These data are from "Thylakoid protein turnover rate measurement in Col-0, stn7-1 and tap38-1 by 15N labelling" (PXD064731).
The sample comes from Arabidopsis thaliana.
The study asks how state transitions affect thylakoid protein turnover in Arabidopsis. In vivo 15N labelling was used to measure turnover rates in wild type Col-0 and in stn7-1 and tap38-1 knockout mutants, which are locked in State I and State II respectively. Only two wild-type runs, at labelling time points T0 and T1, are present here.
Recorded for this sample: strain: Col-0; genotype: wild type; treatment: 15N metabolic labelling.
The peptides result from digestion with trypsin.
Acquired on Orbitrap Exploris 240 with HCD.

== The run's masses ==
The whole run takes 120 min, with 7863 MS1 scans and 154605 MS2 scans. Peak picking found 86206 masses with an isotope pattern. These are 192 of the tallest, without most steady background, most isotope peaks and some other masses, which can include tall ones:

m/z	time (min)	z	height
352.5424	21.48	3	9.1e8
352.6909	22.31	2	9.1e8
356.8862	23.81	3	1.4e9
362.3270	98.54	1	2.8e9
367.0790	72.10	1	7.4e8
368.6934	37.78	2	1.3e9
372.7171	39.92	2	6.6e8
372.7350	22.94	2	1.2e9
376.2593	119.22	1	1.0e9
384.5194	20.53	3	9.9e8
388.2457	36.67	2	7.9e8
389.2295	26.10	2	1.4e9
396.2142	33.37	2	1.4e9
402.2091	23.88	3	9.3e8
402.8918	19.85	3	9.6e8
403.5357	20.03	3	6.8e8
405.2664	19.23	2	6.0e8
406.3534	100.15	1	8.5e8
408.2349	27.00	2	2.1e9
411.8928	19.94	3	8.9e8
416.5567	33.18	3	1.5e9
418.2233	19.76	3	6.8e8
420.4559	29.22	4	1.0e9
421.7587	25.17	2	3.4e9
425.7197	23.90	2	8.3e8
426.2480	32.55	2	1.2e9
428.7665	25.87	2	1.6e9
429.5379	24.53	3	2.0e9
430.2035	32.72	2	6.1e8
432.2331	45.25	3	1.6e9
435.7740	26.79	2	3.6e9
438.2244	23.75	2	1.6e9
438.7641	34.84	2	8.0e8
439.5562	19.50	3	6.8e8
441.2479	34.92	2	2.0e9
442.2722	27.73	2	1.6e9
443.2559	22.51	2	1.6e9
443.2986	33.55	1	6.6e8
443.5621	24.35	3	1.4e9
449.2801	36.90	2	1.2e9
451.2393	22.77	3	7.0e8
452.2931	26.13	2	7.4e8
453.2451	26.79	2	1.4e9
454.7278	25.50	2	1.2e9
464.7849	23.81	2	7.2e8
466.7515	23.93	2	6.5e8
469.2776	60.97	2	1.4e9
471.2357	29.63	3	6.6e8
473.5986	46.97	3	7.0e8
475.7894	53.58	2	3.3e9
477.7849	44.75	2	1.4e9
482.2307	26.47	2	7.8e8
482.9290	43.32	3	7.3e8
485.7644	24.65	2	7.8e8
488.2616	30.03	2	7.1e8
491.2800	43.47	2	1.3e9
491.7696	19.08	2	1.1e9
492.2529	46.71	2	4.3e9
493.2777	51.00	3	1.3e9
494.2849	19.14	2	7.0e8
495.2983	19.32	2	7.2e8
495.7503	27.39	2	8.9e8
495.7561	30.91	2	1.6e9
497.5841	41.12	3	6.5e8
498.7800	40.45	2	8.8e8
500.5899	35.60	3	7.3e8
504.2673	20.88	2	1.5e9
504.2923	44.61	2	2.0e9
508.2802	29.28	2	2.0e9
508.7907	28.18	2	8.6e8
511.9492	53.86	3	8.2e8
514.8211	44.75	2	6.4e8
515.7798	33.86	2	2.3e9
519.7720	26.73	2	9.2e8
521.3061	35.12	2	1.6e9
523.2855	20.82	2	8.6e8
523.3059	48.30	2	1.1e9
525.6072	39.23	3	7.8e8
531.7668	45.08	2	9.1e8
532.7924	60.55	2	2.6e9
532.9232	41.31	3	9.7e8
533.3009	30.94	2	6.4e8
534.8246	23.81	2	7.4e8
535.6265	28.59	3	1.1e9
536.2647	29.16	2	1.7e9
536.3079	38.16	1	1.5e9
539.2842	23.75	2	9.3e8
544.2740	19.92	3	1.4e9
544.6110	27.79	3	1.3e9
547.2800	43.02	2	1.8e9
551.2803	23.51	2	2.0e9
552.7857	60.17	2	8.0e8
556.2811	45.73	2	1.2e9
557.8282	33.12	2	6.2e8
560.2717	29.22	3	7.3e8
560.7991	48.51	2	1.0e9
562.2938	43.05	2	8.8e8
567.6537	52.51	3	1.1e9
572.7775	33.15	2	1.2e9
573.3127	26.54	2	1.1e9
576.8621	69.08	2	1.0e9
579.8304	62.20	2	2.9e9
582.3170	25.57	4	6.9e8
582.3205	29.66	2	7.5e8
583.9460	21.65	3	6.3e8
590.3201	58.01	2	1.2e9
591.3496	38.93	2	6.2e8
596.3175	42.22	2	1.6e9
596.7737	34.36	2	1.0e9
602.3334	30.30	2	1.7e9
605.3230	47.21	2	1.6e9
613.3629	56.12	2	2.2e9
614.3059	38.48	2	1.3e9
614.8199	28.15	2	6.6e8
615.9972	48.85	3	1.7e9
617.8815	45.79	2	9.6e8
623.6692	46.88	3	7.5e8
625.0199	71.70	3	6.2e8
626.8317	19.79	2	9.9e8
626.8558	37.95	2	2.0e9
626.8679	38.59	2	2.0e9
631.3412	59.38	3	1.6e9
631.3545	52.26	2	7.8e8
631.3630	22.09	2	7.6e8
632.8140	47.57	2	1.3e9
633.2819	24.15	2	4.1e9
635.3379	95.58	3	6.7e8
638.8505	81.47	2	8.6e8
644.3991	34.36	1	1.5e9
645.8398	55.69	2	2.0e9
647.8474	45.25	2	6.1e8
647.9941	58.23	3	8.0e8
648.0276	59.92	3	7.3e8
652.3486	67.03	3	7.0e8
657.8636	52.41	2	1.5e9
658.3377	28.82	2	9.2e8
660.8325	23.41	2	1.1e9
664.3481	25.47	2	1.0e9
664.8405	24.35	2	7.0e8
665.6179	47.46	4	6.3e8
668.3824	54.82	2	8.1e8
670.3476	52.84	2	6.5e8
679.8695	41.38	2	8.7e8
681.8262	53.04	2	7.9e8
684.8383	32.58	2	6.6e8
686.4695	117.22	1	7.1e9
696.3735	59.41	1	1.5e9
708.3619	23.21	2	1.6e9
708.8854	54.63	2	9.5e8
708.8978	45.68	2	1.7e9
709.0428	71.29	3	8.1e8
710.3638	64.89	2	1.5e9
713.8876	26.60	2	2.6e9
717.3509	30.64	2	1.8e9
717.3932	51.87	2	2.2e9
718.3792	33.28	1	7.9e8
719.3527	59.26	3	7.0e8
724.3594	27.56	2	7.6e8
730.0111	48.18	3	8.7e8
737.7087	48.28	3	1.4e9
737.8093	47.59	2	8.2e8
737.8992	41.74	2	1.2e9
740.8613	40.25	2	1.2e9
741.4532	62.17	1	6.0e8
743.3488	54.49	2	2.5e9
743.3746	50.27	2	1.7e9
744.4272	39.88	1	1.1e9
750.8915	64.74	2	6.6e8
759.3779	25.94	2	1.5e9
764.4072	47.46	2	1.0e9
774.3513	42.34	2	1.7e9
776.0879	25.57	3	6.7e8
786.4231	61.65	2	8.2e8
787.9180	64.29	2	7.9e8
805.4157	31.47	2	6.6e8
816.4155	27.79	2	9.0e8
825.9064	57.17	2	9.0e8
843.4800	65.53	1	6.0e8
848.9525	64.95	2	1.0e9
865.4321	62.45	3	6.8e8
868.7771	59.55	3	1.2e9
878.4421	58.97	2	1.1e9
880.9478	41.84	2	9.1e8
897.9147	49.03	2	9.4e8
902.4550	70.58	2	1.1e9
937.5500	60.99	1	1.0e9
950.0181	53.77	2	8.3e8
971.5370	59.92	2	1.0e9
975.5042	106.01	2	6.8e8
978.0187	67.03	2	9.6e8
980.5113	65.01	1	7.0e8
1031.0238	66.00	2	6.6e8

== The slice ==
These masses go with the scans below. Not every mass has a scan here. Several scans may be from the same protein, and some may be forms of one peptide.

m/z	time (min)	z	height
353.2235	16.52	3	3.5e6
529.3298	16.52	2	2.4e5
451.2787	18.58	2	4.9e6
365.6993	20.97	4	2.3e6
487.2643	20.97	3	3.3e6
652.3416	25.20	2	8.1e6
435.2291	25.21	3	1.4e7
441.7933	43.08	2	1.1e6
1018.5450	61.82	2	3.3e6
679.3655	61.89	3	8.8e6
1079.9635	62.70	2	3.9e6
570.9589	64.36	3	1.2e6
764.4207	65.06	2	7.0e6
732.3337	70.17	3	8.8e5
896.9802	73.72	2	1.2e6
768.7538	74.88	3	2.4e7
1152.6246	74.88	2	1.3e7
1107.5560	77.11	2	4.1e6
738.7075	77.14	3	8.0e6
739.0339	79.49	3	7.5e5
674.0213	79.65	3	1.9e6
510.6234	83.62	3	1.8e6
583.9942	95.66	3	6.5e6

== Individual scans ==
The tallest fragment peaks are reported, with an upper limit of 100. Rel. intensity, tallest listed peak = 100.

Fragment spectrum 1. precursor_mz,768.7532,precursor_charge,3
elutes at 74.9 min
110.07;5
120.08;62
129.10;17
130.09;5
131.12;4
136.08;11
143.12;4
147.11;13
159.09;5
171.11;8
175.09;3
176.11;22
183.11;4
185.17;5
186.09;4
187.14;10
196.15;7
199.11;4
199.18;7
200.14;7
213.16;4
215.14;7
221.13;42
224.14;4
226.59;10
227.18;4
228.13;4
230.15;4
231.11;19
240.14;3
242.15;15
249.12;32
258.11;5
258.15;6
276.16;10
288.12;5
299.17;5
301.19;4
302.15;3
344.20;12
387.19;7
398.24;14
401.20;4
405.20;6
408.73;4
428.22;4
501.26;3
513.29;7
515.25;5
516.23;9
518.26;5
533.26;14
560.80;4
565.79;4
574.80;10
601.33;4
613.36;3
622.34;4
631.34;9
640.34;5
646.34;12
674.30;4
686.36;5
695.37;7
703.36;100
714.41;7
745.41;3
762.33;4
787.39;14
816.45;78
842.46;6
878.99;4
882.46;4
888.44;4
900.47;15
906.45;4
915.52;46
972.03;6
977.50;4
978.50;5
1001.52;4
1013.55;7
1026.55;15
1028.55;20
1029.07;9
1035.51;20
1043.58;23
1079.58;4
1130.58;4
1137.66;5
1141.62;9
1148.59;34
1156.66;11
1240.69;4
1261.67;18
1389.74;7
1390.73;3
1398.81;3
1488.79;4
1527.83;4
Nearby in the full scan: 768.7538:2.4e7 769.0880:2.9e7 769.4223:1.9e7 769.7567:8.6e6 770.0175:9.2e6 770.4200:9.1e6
Interpretation: FTLGETKEELLQVLGLQEEK
How sure: very high, 99%
Protein: Protein LPA3 (LPA3, Q8H0W0)
Fragment annotation:
- immonium F, 120.08
- y1-H2O, 129.10
- y1-NH3, 130.09
- LG-CO internal, 143.12
- y1, 147.11
- LG internal, 171.11
- VL-CO internal, 185.17
- TL-CO internal, 187.14
- LL-CO internal, 199.18
- QV-CO internal, 200.14
- VL internal, 213.16
- TL internal, 215.14
- a2, 221.13
- LL internal, 227.18
- QV internal, 228.13
- TK internal, 230.15
- b2-H2O, 231.11
- LQ internal, 242.15
- b2, 249.12
- QE internal, 258.11
- y2-H2O, 258.15
- y2, 276.16
- GET internal, 288.12
- GLQ internal, 299.17
- b3-H2O, 344.20
- y3-H2O, 387.19
- QVLG internal, 398.24
- TLGE internal, 401.20
- y3, 405.20
- y7++, 408.73
- GLQE internal, 428.22
- y9-H2O++, 513.29
- y4-H2O, 515.25
- y4-NH3, 516.23
- b9++, 518.26
- y4, 533.26
- b10-H2O++, 565.79
- b10++, 574.80
- b11++, 631.34
- y5, 646.34
- b12-H2O++, 686.36
- b12++, 695.37
- y6, 703.36
- y7, 816.45
- y15++, 878.99
- b8, 906.45
- y8, 915.52
- y17++, 972.03
- y9-NH3, 1026.55
- b9, 1035.51
- y9, 1043.58
- b19++, 1079.58
- b10-H2O, 1130.58
- b10, 1148.59
- y10, 1156.66
- b11, 1261.67
- b12, 1389.74
- y12, 1398.81
- b13, 1488.79
- y13, 1527.83

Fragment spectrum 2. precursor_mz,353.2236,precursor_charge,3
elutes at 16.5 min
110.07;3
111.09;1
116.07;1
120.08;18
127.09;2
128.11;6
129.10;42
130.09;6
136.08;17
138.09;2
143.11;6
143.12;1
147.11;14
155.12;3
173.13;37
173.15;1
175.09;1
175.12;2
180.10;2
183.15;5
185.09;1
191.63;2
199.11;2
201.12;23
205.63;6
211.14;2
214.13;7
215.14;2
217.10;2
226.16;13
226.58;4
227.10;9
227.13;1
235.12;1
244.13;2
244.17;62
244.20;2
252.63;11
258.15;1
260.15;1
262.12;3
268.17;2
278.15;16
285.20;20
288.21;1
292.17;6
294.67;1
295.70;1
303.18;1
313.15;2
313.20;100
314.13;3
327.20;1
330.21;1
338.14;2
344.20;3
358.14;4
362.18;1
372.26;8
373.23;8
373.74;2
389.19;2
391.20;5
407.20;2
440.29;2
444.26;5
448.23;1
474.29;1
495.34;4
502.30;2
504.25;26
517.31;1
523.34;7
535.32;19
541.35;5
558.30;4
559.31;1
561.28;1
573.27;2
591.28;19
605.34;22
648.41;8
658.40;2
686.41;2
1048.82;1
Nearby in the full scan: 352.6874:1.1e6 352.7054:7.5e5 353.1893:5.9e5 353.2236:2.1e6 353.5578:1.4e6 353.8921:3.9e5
Interpretation: RGVPLYKPK
How sure: very high, 99%
Protein: Protein LPA3 (LPA3, Q8H0W0)
Fragment annotation:
- y1-H2O, 129.10
- y1-NH3, 130.09
- immonium Y, 136.08
- y1, 147.11
- PL-CO internal, 183.15
- b4++, 205.63
- PL internal, 211.14
- b2, 214.13
- y2-H2O, 226.16
- y2, 244.17
- y4++, 268.17
- a3, 285.20
- YK internal, 292.17
- b3, 313.20
- y3, 372.26
- y6++, 373.23
- a5, 495.34
- PLYK internal, 502.30
- b5, 523.34
- y4, 535.32
- y5, 648.41
- b6, 686.41

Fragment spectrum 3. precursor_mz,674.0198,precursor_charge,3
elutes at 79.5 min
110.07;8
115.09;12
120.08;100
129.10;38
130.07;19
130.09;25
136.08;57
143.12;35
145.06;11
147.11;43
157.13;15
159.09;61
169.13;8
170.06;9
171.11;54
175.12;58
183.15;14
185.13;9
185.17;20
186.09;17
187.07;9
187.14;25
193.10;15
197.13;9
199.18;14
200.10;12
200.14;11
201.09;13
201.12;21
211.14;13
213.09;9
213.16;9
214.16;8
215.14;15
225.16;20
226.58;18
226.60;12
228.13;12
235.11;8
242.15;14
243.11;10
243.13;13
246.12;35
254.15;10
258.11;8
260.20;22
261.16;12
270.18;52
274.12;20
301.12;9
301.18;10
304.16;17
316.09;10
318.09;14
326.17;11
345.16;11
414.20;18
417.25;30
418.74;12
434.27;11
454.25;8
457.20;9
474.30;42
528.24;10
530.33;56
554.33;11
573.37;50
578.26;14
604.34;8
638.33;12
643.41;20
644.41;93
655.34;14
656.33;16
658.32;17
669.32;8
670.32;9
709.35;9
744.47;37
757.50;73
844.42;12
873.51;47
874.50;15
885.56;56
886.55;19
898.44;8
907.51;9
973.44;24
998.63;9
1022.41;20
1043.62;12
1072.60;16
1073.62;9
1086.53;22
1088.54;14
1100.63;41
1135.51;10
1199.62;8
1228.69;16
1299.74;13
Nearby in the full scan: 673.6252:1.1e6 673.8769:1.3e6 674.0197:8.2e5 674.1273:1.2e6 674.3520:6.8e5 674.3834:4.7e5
Interpretation: GSSDDFIDANIQLAVTVVR
How sure: high, 90%
Protein: Protein LPA3 (LPA3, Q8H0W0)
Fragment annotation:
- immonium F, 120.08
- b2, 145.06
- y1, 175.12
- DAN internal, 301.12
- SDD internal, 318.09
- IDAN internal, 414.20
- y8-H2O++, 434.27
- y4, 474.30
- y5, 573.37
- y6, 644.41
- y7, 757.50
- y8, 885.56
- y9, 998.63
- b10, 1022.41

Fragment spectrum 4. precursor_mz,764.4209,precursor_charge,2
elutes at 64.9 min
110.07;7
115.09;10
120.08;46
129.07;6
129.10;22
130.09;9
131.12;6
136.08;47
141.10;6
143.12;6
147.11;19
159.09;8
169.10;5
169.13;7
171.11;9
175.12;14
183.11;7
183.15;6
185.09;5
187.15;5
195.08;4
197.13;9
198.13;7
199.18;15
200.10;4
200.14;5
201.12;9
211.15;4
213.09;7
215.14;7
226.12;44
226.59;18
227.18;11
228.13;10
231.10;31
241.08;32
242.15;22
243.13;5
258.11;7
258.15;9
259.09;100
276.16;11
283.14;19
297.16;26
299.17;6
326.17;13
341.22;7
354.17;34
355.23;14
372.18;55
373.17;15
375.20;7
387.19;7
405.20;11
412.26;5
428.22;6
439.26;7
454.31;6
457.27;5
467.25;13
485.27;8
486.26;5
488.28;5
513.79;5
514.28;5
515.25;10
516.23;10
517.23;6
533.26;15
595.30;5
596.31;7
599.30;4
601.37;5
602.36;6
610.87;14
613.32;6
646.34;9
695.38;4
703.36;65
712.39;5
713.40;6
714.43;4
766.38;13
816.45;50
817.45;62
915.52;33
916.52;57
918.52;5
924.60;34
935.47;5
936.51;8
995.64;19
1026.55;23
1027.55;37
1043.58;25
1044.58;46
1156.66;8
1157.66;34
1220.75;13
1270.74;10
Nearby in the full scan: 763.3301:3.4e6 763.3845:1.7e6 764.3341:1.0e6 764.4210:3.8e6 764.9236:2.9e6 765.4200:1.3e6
Compared with scan 1, the neutral mass is about 776.41 Da lighter. Recurring here: that scan's y3, y4, y5, y6, y7, y8, y9 and y10. Moved by the same mass: scan 1's b9 to 259.09 (b2 here), b10 to 372.18 (b3 here), b11 to 485.27 (b4 here), b12 to 613.32 (b5 here), b13 to 712.39 (b6 here).
Interpretation: EELLQVLGLQEEK
How sure: very high, 99%
Protein: Protein LPA3 (LPA3, Q8H0W0)
Fragment annotation:
- y1-H2O, 129.10
- y1-NH3, 130.09
- y1, 147.11
- a2, 231.10
- b2-H2O, 241.08
- y2-H2O, 258.15
- b2, 259.09
- y2, 276.16
- GLQ internal, 299.17
- LQV internal, 341.22
- b3-H2O, 354.17
- LLQ internal, 355.23
- b3, 372.18
- y3-H2O, 387.19
- y3, 405.20
- LGLQ internal, 412.26
- GLQE internal, 428.22
- a4, 457.27
- b4-H2O, 467.25
- b4, 485.27
- y4-H2O, 515.25
- y4-NH3, 516.23
- y4, 533.26
- b5, 613.32
- y5, 646.34
- y6, 703.36
- b6, 712.39
- y7, 816.45
- y8, 915.52
- y9-NH3, 1026.55
- y9, 1043.58
- y10, 1156.66

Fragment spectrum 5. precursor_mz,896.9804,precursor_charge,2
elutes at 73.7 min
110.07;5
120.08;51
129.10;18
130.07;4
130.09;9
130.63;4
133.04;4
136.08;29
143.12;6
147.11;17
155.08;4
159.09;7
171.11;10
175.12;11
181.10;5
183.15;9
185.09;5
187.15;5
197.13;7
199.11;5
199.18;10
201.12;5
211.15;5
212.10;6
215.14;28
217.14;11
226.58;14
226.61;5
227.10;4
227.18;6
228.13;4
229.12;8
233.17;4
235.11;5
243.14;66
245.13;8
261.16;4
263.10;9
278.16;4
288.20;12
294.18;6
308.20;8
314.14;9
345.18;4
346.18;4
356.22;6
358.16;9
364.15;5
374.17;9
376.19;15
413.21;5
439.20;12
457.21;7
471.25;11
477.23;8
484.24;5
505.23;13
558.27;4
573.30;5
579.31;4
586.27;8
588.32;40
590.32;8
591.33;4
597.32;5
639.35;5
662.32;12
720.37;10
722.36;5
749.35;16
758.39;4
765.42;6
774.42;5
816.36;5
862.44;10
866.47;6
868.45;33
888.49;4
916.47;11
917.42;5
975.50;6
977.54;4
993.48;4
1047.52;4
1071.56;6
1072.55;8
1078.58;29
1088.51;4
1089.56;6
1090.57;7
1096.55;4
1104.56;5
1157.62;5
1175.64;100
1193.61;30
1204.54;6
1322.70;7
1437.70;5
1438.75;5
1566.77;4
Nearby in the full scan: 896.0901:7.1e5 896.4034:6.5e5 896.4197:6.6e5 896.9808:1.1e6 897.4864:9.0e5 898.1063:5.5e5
Interpretation: LEIDFPPLPSSISSYK
How sure: very high, 99%
Protein: Protein LPA3 (LPA3, Q8H0W0)
Fragment annotation:
- immonium F, 120.08
- y1-H2O, 129.10
- y1-NH3, 130.09
- immonium Y, 136.08
- y1, 147.11
- PL-CO internal, 183.15
- PS internal, 185.09
- SI internal, 201.12
- PL internal, 211.15
- a2, 215.14
- FP-CO internal, 217.14
- ID internal, 229.12
- DF-CO internal, 235.11
- b2, 243.14
- FP internal, 245.13
- DF internal, 263.10
- PPL internal, 308.20
- b3, 356.22
- EID internal, 358.16
- IDF internal, 376.19
- b4, 471.25
- y4, 484.24
- EIDF internal, 505.23
- y5-H2O, 579.31
- y11++, 588.32
- y5, 597.32
- y8, 868.45
- y10, 1078.58
- y11-H2O, 1157.62
- y11, 1175.64
- y12, 1322.70

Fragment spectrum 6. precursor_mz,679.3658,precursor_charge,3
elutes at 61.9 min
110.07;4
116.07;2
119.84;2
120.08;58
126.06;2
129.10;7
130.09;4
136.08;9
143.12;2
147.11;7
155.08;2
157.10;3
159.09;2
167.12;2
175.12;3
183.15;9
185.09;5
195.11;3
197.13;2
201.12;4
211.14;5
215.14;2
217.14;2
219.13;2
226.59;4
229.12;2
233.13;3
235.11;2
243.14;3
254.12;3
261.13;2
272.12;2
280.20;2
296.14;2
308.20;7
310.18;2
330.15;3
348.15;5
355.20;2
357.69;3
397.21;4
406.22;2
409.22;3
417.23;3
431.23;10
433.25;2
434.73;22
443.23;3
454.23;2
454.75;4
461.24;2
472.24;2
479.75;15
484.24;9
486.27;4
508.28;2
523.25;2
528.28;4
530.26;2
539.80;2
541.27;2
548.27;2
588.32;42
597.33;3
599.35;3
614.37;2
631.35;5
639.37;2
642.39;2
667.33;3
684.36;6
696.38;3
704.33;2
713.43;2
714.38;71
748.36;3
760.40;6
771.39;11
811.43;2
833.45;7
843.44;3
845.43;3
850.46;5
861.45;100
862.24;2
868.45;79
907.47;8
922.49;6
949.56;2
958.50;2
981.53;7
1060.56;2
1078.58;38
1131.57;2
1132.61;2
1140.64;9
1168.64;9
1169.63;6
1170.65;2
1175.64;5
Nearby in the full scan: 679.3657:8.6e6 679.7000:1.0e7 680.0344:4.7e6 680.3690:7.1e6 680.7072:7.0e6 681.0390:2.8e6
Against scan 5, the neutral mass is about 243.13 Da heavier. Recurring here: scan 5's y1, y4, y5, y8, y10, y11 and y11++. Moved by the same mass: scan 5's b2 to 486.27 (b4 here), b3 to 599.35 (b5 here), b4 to 714.38 (b6 here).
Interpretation: SRLEIDFPPLPSSISSYK
How sure: very high, 99%
Protein: Protein LPA3 (LPA3, Q8H0W0)
Fragment annotation:
- immonium F, 120.08
- y1-H2O, 129.10
- y1-NH3, 130.09
- immonium Y, 136.08
- y1, 147.11
- PS-CO internal, 157.10
- PP-CO internal, 167.12
- PL-CO internal, 183.15
- PS internal, 185.09
- PP internal, 195.11
- SI internal, 201.12
- PL internal, 211.14
- LE-CO internal, 215.14
- ID internal, 229.12
- LE internal, 243.14
- PSS-H2O internal, 254.12
- PSS internal, 272.12
- PPL internal, 308.20
- y2, 310.18
- b6++, 357.69
- y3, 397.21
- b7++, 431.23
- y8++, 434.73
- PSSIS internal, 472.24
- b8++, 479.75
- y4, 484.24
- b4, 486.27
- b9++, 528.28
- y10++, 539.80
- y11++, 588.32
- y5, 597.33
- b5, 599.35
- y6-NH3, 667.33
- y6, 684.36
- b6-H2O, 696.38
- b6, 714.38
- y7, 771.39
- b15-H2O++, 811.43
- a7, 833.45
- b7-H2O, 843.44
- b7, 861.45
- y8, 868.45
- b8, 958.50
- y9, 981.53
- y10-H2O, 1060.56
- y10, 1078.58
- a10, 1140.64
- b10, 1168.64
- y11, 1175.64

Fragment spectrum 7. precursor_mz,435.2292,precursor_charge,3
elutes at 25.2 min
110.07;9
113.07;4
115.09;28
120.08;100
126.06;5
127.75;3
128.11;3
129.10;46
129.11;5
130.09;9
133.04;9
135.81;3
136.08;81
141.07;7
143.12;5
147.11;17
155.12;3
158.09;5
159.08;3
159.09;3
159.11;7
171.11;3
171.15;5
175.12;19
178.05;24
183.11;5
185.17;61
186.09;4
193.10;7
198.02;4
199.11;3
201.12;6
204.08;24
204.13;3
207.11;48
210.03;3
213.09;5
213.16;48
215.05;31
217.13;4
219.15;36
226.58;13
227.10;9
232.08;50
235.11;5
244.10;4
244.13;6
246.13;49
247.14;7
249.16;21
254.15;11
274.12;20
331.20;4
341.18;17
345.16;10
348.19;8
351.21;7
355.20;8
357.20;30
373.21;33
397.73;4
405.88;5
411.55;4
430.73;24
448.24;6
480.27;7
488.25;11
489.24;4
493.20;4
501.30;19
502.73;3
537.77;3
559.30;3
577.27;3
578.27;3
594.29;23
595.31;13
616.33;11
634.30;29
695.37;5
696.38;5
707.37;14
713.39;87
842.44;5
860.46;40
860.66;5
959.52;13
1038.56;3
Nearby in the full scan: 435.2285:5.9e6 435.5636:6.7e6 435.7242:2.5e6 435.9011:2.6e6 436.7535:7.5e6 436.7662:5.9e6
Interpretation: AC(cam)IVFPDKPEK
How sure: very high, 99%
Protein: Protein LPA3 (LPA3, Q8H0W0)
Fragment annotation:
- immonium F, 120.08
- y1-H2O, 129.10
- y1-NH3, 130.09
- immonium C(cam), 133.04
- y1, 147.11
- a2, 204.08
- b2, 232.08
- PDK internal, 341.18
- b3, 345.16
- y6-H2O++, 348.19
- y3-H2O, 355.20
- y6++, 357.20
- y3, 373.21
- y7++, 430.73
- y8++, 480.27
- FPDK internal, 488.25
- y4, 501.30
- y5, 616.33
- y6-H2O, 695.37
- y6, 713.39
- y7-H2O, 842.44
- y7, 860.46
- y8, 959.52

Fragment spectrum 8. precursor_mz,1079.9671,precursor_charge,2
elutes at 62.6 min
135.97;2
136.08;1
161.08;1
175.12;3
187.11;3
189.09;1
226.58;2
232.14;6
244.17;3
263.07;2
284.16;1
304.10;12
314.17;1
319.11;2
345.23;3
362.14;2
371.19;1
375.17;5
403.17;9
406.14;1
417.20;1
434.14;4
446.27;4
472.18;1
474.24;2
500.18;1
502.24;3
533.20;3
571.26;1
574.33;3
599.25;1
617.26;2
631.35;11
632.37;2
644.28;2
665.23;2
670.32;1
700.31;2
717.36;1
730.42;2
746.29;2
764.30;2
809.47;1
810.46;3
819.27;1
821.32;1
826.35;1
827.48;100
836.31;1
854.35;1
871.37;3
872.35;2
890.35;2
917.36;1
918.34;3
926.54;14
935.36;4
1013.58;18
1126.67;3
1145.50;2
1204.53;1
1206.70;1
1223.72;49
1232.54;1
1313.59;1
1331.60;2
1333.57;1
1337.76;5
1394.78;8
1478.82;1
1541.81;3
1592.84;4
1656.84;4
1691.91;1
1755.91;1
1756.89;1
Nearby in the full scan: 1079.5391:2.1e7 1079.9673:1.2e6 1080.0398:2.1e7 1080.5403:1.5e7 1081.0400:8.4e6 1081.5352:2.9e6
Interpretation: STLDFDFEDENEGTWEPK
How sure: high, 90%
Protein: Protein LPA3 (LPA3, Q8H0W0)
Fragment annotation:
- b2, 189.09
- y2, 244.17
- b3-H2O, 284.16
- b4, 417.20
- y6, 717.36
- y10, 1204.53
- y11, 1333.57
Probably mixed in: GMDVVDM(ox)GNPLSVPVGGATLGR (2+), giving y1 175.12, y2 232.14, b3 304.10, y3 345.23, b4 403.17, y4 446.27, b5 502.24, y6 574.33, b6 617.26, y7 631.35, y8 730.42, b7 764.30, b8 821.32, y9 827.48, y10 926.54, b9 935.36, y11 1013.58, y12 1126.67, b11 1145.50, y13 1223.72, b13 1331.60, y14 1337.76, y15 1394.78, y16 1541.81, y17 1656.84, y18 1755.91

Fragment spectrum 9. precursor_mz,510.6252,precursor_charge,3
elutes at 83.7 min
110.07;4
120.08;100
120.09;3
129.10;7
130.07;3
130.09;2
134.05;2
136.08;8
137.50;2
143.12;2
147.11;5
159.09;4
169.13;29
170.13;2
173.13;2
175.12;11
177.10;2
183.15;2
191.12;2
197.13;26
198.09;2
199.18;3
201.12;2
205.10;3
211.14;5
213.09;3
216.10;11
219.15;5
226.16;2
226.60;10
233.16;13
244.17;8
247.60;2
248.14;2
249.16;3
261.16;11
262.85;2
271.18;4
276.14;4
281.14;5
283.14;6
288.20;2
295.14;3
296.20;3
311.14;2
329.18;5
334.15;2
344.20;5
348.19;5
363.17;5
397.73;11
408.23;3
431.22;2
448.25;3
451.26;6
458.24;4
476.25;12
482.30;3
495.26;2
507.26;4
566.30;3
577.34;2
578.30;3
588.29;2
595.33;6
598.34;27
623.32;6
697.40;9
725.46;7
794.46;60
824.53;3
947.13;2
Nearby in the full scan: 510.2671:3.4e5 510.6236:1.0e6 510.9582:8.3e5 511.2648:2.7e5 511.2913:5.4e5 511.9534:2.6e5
Interpretation: FLSQFIPVFYIR
How sure: very high, 99%
Protein: Protein LPA3 (LPA3, Q8H0W0)
Fragment annotation:
- immonium F, 120.08
- immonium Y, 136.08
- PV-CO internal, 169.13
- LS-CO internal, 173.13
- y1, 175.12
- IP-CO internal, 183.15
- PV internal, 197.13
- SQ-H2O internal, 198.09
- LS internal, 201.12
- IP internal, 211.14
- SQ internal, 216.10
- a2, 233.16
- b2, 261.16
- y2-NH3, 271.18
- QF internal, 276.14
- FY-CO internal, 283.14
- y2, 288.20
- FY internal, 311.14
- LSQ internal, 329.18
- PVF internal, 344.20
- b3, 348.19
- SQF internal, 363.17
- y6++, 397.73
- y3, 451.26
- b4-H2O, 458.24
- b4, 476.25
- PVFY internal, 507.26
- a5, 595.33
- y4, 598.34
- b5, 623.32
- y5, 697.40
- y6, 794.46

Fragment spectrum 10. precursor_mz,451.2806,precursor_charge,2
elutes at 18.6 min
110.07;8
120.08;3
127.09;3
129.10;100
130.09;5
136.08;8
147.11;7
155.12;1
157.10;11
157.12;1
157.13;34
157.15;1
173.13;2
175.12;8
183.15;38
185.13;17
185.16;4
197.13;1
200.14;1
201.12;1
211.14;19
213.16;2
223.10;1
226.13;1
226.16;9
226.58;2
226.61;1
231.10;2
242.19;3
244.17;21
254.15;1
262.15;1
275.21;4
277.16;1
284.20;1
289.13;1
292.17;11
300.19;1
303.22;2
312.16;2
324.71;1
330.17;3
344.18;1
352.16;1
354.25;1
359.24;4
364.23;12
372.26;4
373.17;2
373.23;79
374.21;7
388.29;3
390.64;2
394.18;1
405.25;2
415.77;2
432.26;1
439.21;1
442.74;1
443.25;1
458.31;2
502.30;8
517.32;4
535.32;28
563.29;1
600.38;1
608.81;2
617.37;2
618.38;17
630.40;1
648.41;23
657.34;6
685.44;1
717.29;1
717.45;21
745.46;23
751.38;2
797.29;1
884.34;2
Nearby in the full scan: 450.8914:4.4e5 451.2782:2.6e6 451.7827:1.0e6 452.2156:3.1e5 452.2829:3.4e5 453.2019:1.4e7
Compared with scan 2, this peptide measures about 156.10 Da lighter. Shared peaks include scan 2's y1, y2, y3, y4, y5 and y6++. Moved by the same mass: that scan's b3 to 157.10 (b2 here).
Interpretation: GVPLYKPK
How sure: very high, 99%
Protein: Protein LPA3 (LPA3, Q8H0W0)
Fragment annotation:
- a2, 129.10
- y1-NH3, 130.09
- immonium Y, 136.08
- y1, 147.11
- b2, 157.10
- PL-CO internal, 183.15
- VP internal, 197.13
- PL internal, 211.14
- a3, 226.16
- y2, 244.17
- b3, 254.15
- LY internal, 277.16
- YK internal, 292.17
- y5++, 324.71
- y3-H2O, 354.25
- y3, 372.26
- y6++, 373.23
- PLY internal, 374.21
- PLYK internal, 502.30
- y4, 535.32
- y5, 648.41
- y6, 745.46

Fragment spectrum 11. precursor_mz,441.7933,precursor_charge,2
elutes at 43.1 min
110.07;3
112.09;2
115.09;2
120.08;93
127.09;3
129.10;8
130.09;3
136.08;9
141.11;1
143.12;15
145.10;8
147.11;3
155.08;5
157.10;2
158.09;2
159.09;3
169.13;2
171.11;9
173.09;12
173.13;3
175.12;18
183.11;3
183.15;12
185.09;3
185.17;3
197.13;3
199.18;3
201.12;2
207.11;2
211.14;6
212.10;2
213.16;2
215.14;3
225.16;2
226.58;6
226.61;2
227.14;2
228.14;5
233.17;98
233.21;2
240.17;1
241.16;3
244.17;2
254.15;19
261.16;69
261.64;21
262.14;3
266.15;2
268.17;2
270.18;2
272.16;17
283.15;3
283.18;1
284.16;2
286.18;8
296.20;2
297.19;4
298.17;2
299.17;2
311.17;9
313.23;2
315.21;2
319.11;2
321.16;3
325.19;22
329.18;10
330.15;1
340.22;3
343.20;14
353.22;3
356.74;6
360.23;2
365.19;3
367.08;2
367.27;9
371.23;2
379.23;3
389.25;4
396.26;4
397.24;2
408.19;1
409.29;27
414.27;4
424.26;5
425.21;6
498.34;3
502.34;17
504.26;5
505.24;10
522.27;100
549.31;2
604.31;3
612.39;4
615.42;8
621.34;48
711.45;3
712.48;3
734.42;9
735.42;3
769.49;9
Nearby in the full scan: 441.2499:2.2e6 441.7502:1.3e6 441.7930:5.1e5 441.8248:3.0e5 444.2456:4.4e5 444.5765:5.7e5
Interpretation: LGPIITLR
How sure: high, 90%
Protein: hypothetical protein (AT9943_LOCUS4640, A0A7G2E431)
Fragment annotation:
- immonium R-NH3, 112.09
- a2, 143.12
- y1-NH3, 158.09
- b2, 171.11
- y1, 175.12
- a3, 240.17
- b3, 268.17
- y6++, 356.74
- y3, 389.25
- y4, 502.34
- y5, 615.42
- y6, 712.48
- y7, 769.49

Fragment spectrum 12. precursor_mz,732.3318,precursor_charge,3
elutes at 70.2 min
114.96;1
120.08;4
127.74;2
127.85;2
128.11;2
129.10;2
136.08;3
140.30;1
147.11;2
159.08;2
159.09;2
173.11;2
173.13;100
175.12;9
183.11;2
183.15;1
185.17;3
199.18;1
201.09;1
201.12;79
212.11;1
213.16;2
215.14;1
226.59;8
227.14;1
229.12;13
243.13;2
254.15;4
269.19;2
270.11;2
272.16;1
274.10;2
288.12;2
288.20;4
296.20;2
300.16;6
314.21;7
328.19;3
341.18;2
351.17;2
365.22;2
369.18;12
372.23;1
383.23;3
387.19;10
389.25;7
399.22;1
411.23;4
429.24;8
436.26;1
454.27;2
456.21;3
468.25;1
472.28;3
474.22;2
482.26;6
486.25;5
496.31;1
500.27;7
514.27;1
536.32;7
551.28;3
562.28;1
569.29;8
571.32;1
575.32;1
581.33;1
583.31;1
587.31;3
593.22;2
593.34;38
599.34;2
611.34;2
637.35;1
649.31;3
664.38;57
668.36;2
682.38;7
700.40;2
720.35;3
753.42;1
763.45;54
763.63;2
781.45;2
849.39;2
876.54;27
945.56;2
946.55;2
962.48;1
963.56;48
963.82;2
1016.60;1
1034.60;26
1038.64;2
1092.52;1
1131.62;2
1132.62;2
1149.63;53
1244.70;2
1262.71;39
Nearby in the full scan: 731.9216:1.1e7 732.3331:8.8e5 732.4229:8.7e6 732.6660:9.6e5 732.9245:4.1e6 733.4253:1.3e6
Interpretation: SATWWEEDVELEASSNWR
How sure: moderate, 75%
Protein: Protein LPA3 (LPA3, Q8H0W0), if the peptide is right
Fragment annotation:
- b2, 159.08
- immonium W, 159.09
- y1, 175.12
- y4, 562.28
- y5, 649.31
- y6, 720.35
- y7, 849.39
- y8, 962.48
Probably mixed in: TVIDASLVAGFTIR (2+), giving b2 201.12, y2 288.20, b3 314.21, y3 389.25, b4 429.24, b5 500.27, y4 536.32, b6 587.31, y5 593.34, y6 664.38, y7 763.45, y8 876.54, y9 963.56, y10 1034.60, y11 1149.63, y12 1262.71

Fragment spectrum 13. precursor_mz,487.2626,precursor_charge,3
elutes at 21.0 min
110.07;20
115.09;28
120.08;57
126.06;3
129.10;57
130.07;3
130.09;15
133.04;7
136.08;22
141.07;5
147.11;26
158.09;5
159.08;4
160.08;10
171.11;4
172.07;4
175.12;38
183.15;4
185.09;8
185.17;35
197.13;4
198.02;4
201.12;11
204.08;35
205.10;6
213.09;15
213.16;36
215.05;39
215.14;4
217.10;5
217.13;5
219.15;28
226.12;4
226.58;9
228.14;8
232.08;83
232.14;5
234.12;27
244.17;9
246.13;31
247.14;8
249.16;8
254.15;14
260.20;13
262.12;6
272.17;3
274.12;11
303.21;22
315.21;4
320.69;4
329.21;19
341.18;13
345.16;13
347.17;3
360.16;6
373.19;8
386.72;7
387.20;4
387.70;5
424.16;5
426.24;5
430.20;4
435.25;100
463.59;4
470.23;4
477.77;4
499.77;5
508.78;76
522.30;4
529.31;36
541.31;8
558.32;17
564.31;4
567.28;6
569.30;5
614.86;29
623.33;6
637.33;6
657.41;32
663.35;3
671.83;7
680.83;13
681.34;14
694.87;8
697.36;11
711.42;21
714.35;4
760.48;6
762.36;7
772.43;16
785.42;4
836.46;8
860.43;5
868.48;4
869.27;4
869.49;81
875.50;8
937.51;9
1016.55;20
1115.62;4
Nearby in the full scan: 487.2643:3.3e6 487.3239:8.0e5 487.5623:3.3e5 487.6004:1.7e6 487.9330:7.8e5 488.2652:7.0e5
Compared with scan 7, this peptide measures about 156.10 Da heavier. Shared peaks include scan 7's b2 and b3. Shifted by that mass: scan 7's y1 to 303.21 (y2 here), y3 to 529.31 (y4 here), y4 to 657.41 (y5 here), y5 to 772.43 (y6 here), y6 to 869.49 (y7 here).
Interpretation: AC(cam)IVFPDKPEKR
How sure: very high, 99%
Protein: Protein LPA3 (LPA3, Q8H0W0)
Fragment annotation:
- immonium F, 120.08
- immonium C(cam), 133.04
- y1-NH3, 158.09
- y1, 175.12
- PD-CO internal, 185.09
- IV-CO internal, 185.17
- a2, 204.08
- PD internal, 213.09
- IV internal, 213.16
- VF-CO internal, 219.15
- b2, 232.08
- C(cam)I-CO internal, 246.13
- VF internal, 247.14
- C(cam)I internal, 274.12
- y2, 303.21
- y5-NH3++, 320.69
- y5++, 329.21
- PDK internal, 341.18
- b3, 345.16
- FPD internal, 360.16
- C(cam)IV internal, 373.19
- y6++, 386.72
- y7-H2O++, 426.24
- y7++, 435.25
- y11+++, 463.59
- y8-H2O++, 499.77
- y8++, 508.78
- y4, 529.31
- y9++, 558.32
- PDKPE internal, 567.28
- y10++, 614.86
- y5, 657.41
- y11++, 694.87
- y6, 772.43
- y7, 869.49
- y8, 1016.55
- y9, 1115.62

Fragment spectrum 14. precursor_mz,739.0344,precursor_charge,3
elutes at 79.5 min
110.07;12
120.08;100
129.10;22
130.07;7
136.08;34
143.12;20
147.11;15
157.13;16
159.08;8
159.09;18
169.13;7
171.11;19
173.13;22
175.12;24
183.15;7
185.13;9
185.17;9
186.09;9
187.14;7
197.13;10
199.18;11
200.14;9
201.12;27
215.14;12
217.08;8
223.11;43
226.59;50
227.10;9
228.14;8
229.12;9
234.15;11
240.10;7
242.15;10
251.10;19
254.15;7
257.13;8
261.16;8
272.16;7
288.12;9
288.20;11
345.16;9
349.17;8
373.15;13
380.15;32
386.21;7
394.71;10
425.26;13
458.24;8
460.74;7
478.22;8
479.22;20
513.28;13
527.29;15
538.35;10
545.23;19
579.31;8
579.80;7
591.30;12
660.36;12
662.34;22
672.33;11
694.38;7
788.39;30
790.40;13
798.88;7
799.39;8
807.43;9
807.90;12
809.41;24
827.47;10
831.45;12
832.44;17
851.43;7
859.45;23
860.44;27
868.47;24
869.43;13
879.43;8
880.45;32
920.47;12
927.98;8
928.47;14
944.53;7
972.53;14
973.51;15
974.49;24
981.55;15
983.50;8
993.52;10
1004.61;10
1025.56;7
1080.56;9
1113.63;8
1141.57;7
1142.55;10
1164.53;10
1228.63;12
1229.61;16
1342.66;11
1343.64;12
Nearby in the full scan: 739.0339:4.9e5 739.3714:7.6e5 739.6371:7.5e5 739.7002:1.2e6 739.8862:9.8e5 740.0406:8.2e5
Interpretation: SYEVLATDAANSLAFALQ(deam)DSK
How sure: very high, 99%
Protein: Protein LPA3 (LPA3, Q8H0W0)
Fragment annotation:
- immonium F, 120.08
- y1-H2O, 129.10
- immonium Y, 136.08
- y1, 147.11
- a2, 223.11
- y2, 234.15
- b2, 251.10
- SLA-H2O internal, 254.15
- AAN internal, 257.13
- SLA internal, 272.16
- ATD internal, 288.12
- y3, 349.17
- b3, 380.15
- ANSL internal, 386.21
- y4, 478.22
- b4, 479.22
- y5, 591.30
- y6, 662.34
- y7, 809.41
- y17-NH3++, 860.44
- y8, 880.45
- y19-NH3++, 974.49
- y9, 993.52
- y10, 1080.56

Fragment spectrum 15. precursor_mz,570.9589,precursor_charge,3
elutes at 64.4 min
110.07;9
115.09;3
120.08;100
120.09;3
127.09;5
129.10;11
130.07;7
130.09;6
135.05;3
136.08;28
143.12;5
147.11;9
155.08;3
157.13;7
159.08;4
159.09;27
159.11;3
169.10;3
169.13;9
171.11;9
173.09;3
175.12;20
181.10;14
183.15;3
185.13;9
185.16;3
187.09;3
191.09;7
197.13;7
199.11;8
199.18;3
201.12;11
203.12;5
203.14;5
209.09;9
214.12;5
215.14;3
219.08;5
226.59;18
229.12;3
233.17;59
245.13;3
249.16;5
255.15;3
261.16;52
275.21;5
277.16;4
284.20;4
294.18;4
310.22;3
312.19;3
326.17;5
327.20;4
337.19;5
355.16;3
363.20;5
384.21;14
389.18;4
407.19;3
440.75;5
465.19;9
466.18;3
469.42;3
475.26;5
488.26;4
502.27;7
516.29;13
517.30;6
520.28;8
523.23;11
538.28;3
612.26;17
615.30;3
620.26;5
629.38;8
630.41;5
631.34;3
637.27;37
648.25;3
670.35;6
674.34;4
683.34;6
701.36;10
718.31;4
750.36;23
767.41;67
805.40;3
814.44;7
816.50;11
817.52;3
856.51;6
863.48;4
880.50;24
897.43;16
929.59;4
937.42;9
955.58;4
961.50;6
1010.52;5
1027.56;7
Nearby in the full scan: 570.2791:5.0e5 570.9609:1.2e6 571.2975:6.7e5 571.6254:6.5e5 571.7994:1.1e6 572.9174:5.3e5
Interpretation: EPPTLYIFINC(cam)STR
How sure: very high, 99%
Protein: Protein LPA3 (LPA3, Q8H0W0)
Fragment annotation:
- immonium F, 120.08
- immonium Y, 136.08
- y1, 175.12
- a2, 199.11
- b2-H2O, 209.09
- PTL-H2O internal, 294.18
- PTL internal, 312.19
- y3, 363.20
- b4-H2O, 407.19
- PTLY internal, 475.26
- b5-H2O, 520.28
- y4, 523.23
- y5, 637.27
- b6-H2O, 683.34
- b6, 701.36
- y6, 750.36
- b7, 814.44
- y7, 897.43
- b8, 961.50
- y8, 1010.52

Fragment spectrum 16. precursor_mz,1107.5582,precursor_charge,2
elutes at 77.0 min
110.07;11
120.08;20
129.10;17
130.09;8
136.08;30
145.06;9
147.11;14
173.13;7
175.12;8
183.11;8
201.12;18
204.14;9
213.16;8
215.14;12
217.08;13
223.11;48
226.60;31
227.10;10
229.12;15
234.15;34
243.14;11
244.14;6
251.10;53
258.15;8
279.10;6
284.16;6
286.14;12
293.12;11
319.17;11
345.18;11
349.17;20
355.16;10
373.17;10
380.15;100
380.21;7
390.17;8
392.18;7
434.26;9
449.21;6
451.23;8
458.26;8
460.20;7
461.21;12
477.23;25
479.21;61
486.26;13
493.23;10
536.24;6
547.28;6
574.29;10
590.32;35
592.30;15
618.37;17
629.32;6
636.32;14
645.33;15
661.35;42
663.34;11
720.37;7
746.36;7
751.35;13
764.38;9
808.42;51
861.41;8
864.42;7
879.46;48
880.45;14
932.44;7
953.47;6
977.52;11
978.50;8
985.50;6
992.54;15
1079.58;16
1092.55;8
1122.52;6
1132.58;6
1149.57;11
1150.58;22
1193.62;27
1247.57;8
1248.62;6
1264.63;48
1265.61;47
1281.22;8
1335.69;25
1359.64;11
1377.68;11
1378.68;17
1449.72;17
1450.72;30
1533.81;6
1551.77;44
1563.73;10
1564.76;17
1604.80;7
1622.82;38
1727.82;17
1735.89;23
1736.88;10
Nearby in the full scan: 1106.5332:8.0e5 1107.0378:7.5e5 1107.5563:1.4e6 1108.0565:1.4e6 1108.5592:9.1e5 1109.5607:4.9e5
Compared with scan 14, the neutral mass is about 0.98 Da lighter. Shared peaks include that scan's b2, b3, b4, y1, y2 and y3. Shifted by that mass: scan 14's y4 to 477.23, y5 to 590.32, y6 to 661.35, y7 to 808.42, y8 to 879.46.
Interpretation: SYEVLATDAANSLAFALQDSK
How sure: very high, 99%
Protein: Protein LPA3 (LPA3, Q8H0W0)
Fragment annotation:
- immonium F, 120.08
- y1-H2O, 129.10
- y1-NH3, 130.09
- immonium Y, 136.08
- y1, 147.11
- SL-CO internal, 173.13
- SL-H2O internal, 183.11
- SL internal, 201.12
- VL internal, 213.16
- TD internal, 217.08
- a2, 223.11
- EV internal, 229.12
- y2, 234.15
- b2, 251.10
- YE internal, 293.12
- y3, 349.17
- b3, 380.15
- y4-NH3, 460.20
- b4-H2O, 461.21
- y4, 477.23
- b4, 479.21
- b5-H2O, 574.29
- y5, 590.32
- b5, 592.30
- b6-H2O, 645.33
- y6, 661.35
- b6, 663.34
- b7, 764.38
- y7, 808.42
- b8-H2O, 861.41
- y8, 879.46
- b9-H2O, 932.44
- y9, 992.54
- y10, 1079.58
- y11, 1193.62
- y13, 1335.69
- y14, 1450.72
- y15, 1551.77
- y16-H2O, 1604.80
- y16, 1622.82
- y17, 1735.89

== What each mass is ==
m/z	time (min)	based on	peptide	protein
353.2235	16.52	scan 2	RGVPLYKPK	LPA3
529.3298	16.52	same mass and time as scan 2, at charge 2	RGVPLYKPK	LPA3
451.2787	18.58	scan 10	GVPLYKPK	LPA3
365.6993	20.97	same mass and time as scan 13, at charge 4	AC(cam)IVFPDKPEKR	LPA3
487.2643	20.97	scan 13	AC(cam)IVFPDKPEKR	LPA3
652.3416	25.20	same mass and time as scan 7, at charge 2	AC(cam)IVFPDKPEK	LPA3
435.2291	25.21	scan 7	AC(cam)IVFPDKPEK	LPA3
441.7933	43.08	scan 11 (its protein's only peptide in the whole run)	LGPIITLR	hypothetical protein (A0A7G2E431) (rests on one peptide)
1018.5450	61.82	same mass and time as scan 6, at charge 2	SRLEIDFPPLPSSISSYK	LPA3
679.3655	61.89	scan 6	SRLEIDFPPLPSSISSYK	LPA3
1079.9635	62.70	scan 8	STLDFDFEDENEGTWEPK	LPA3
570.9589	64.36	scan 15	EPPTLYIFINC(cam)STR	LPA3
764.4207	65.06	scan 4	EELLQVLGLQEEK	LPA3
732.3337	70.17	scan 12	SATWWEEDVELEASSNWR (uncertain)	LPA3, if the peptide is right
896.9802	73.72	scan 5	LEIDFPPLPSSISSYK	LPA3
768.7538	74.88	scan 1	FTLGETKEELLQVLGLQEEK	LPA3
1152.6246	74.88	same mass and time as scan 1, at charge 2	FTLGETKEELLQVLGLQEEK	LPA3
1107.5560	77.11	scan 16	SYEVLATDAANSLAFALQDSK	LPA3
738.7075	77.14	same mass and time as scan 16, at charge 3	SYEVLATDAANSLAFALQDSK	LPA3
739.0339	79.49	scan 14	SYEVLATDAANSLAFALQ(deam)DSK	LPA3
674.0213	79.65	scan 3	GSSDDFIDANIQLAVTVVR	LPA3
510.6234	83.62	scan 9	FLSQFIPVFYIR	LPA3
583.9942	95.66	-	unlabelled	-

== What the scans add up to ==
- Scans 1, 2, 3, 4, 5, 6, 7, 8, 9, 10, 13, 14, 15 and 16: 13 peptides of Protein LPA3 (LPA3, Q8H0W0). These scans cover residues 45-111, 121-132, 170-201, 247-258 and 308-327 of its 358 residues. Scan 12 may belong here too.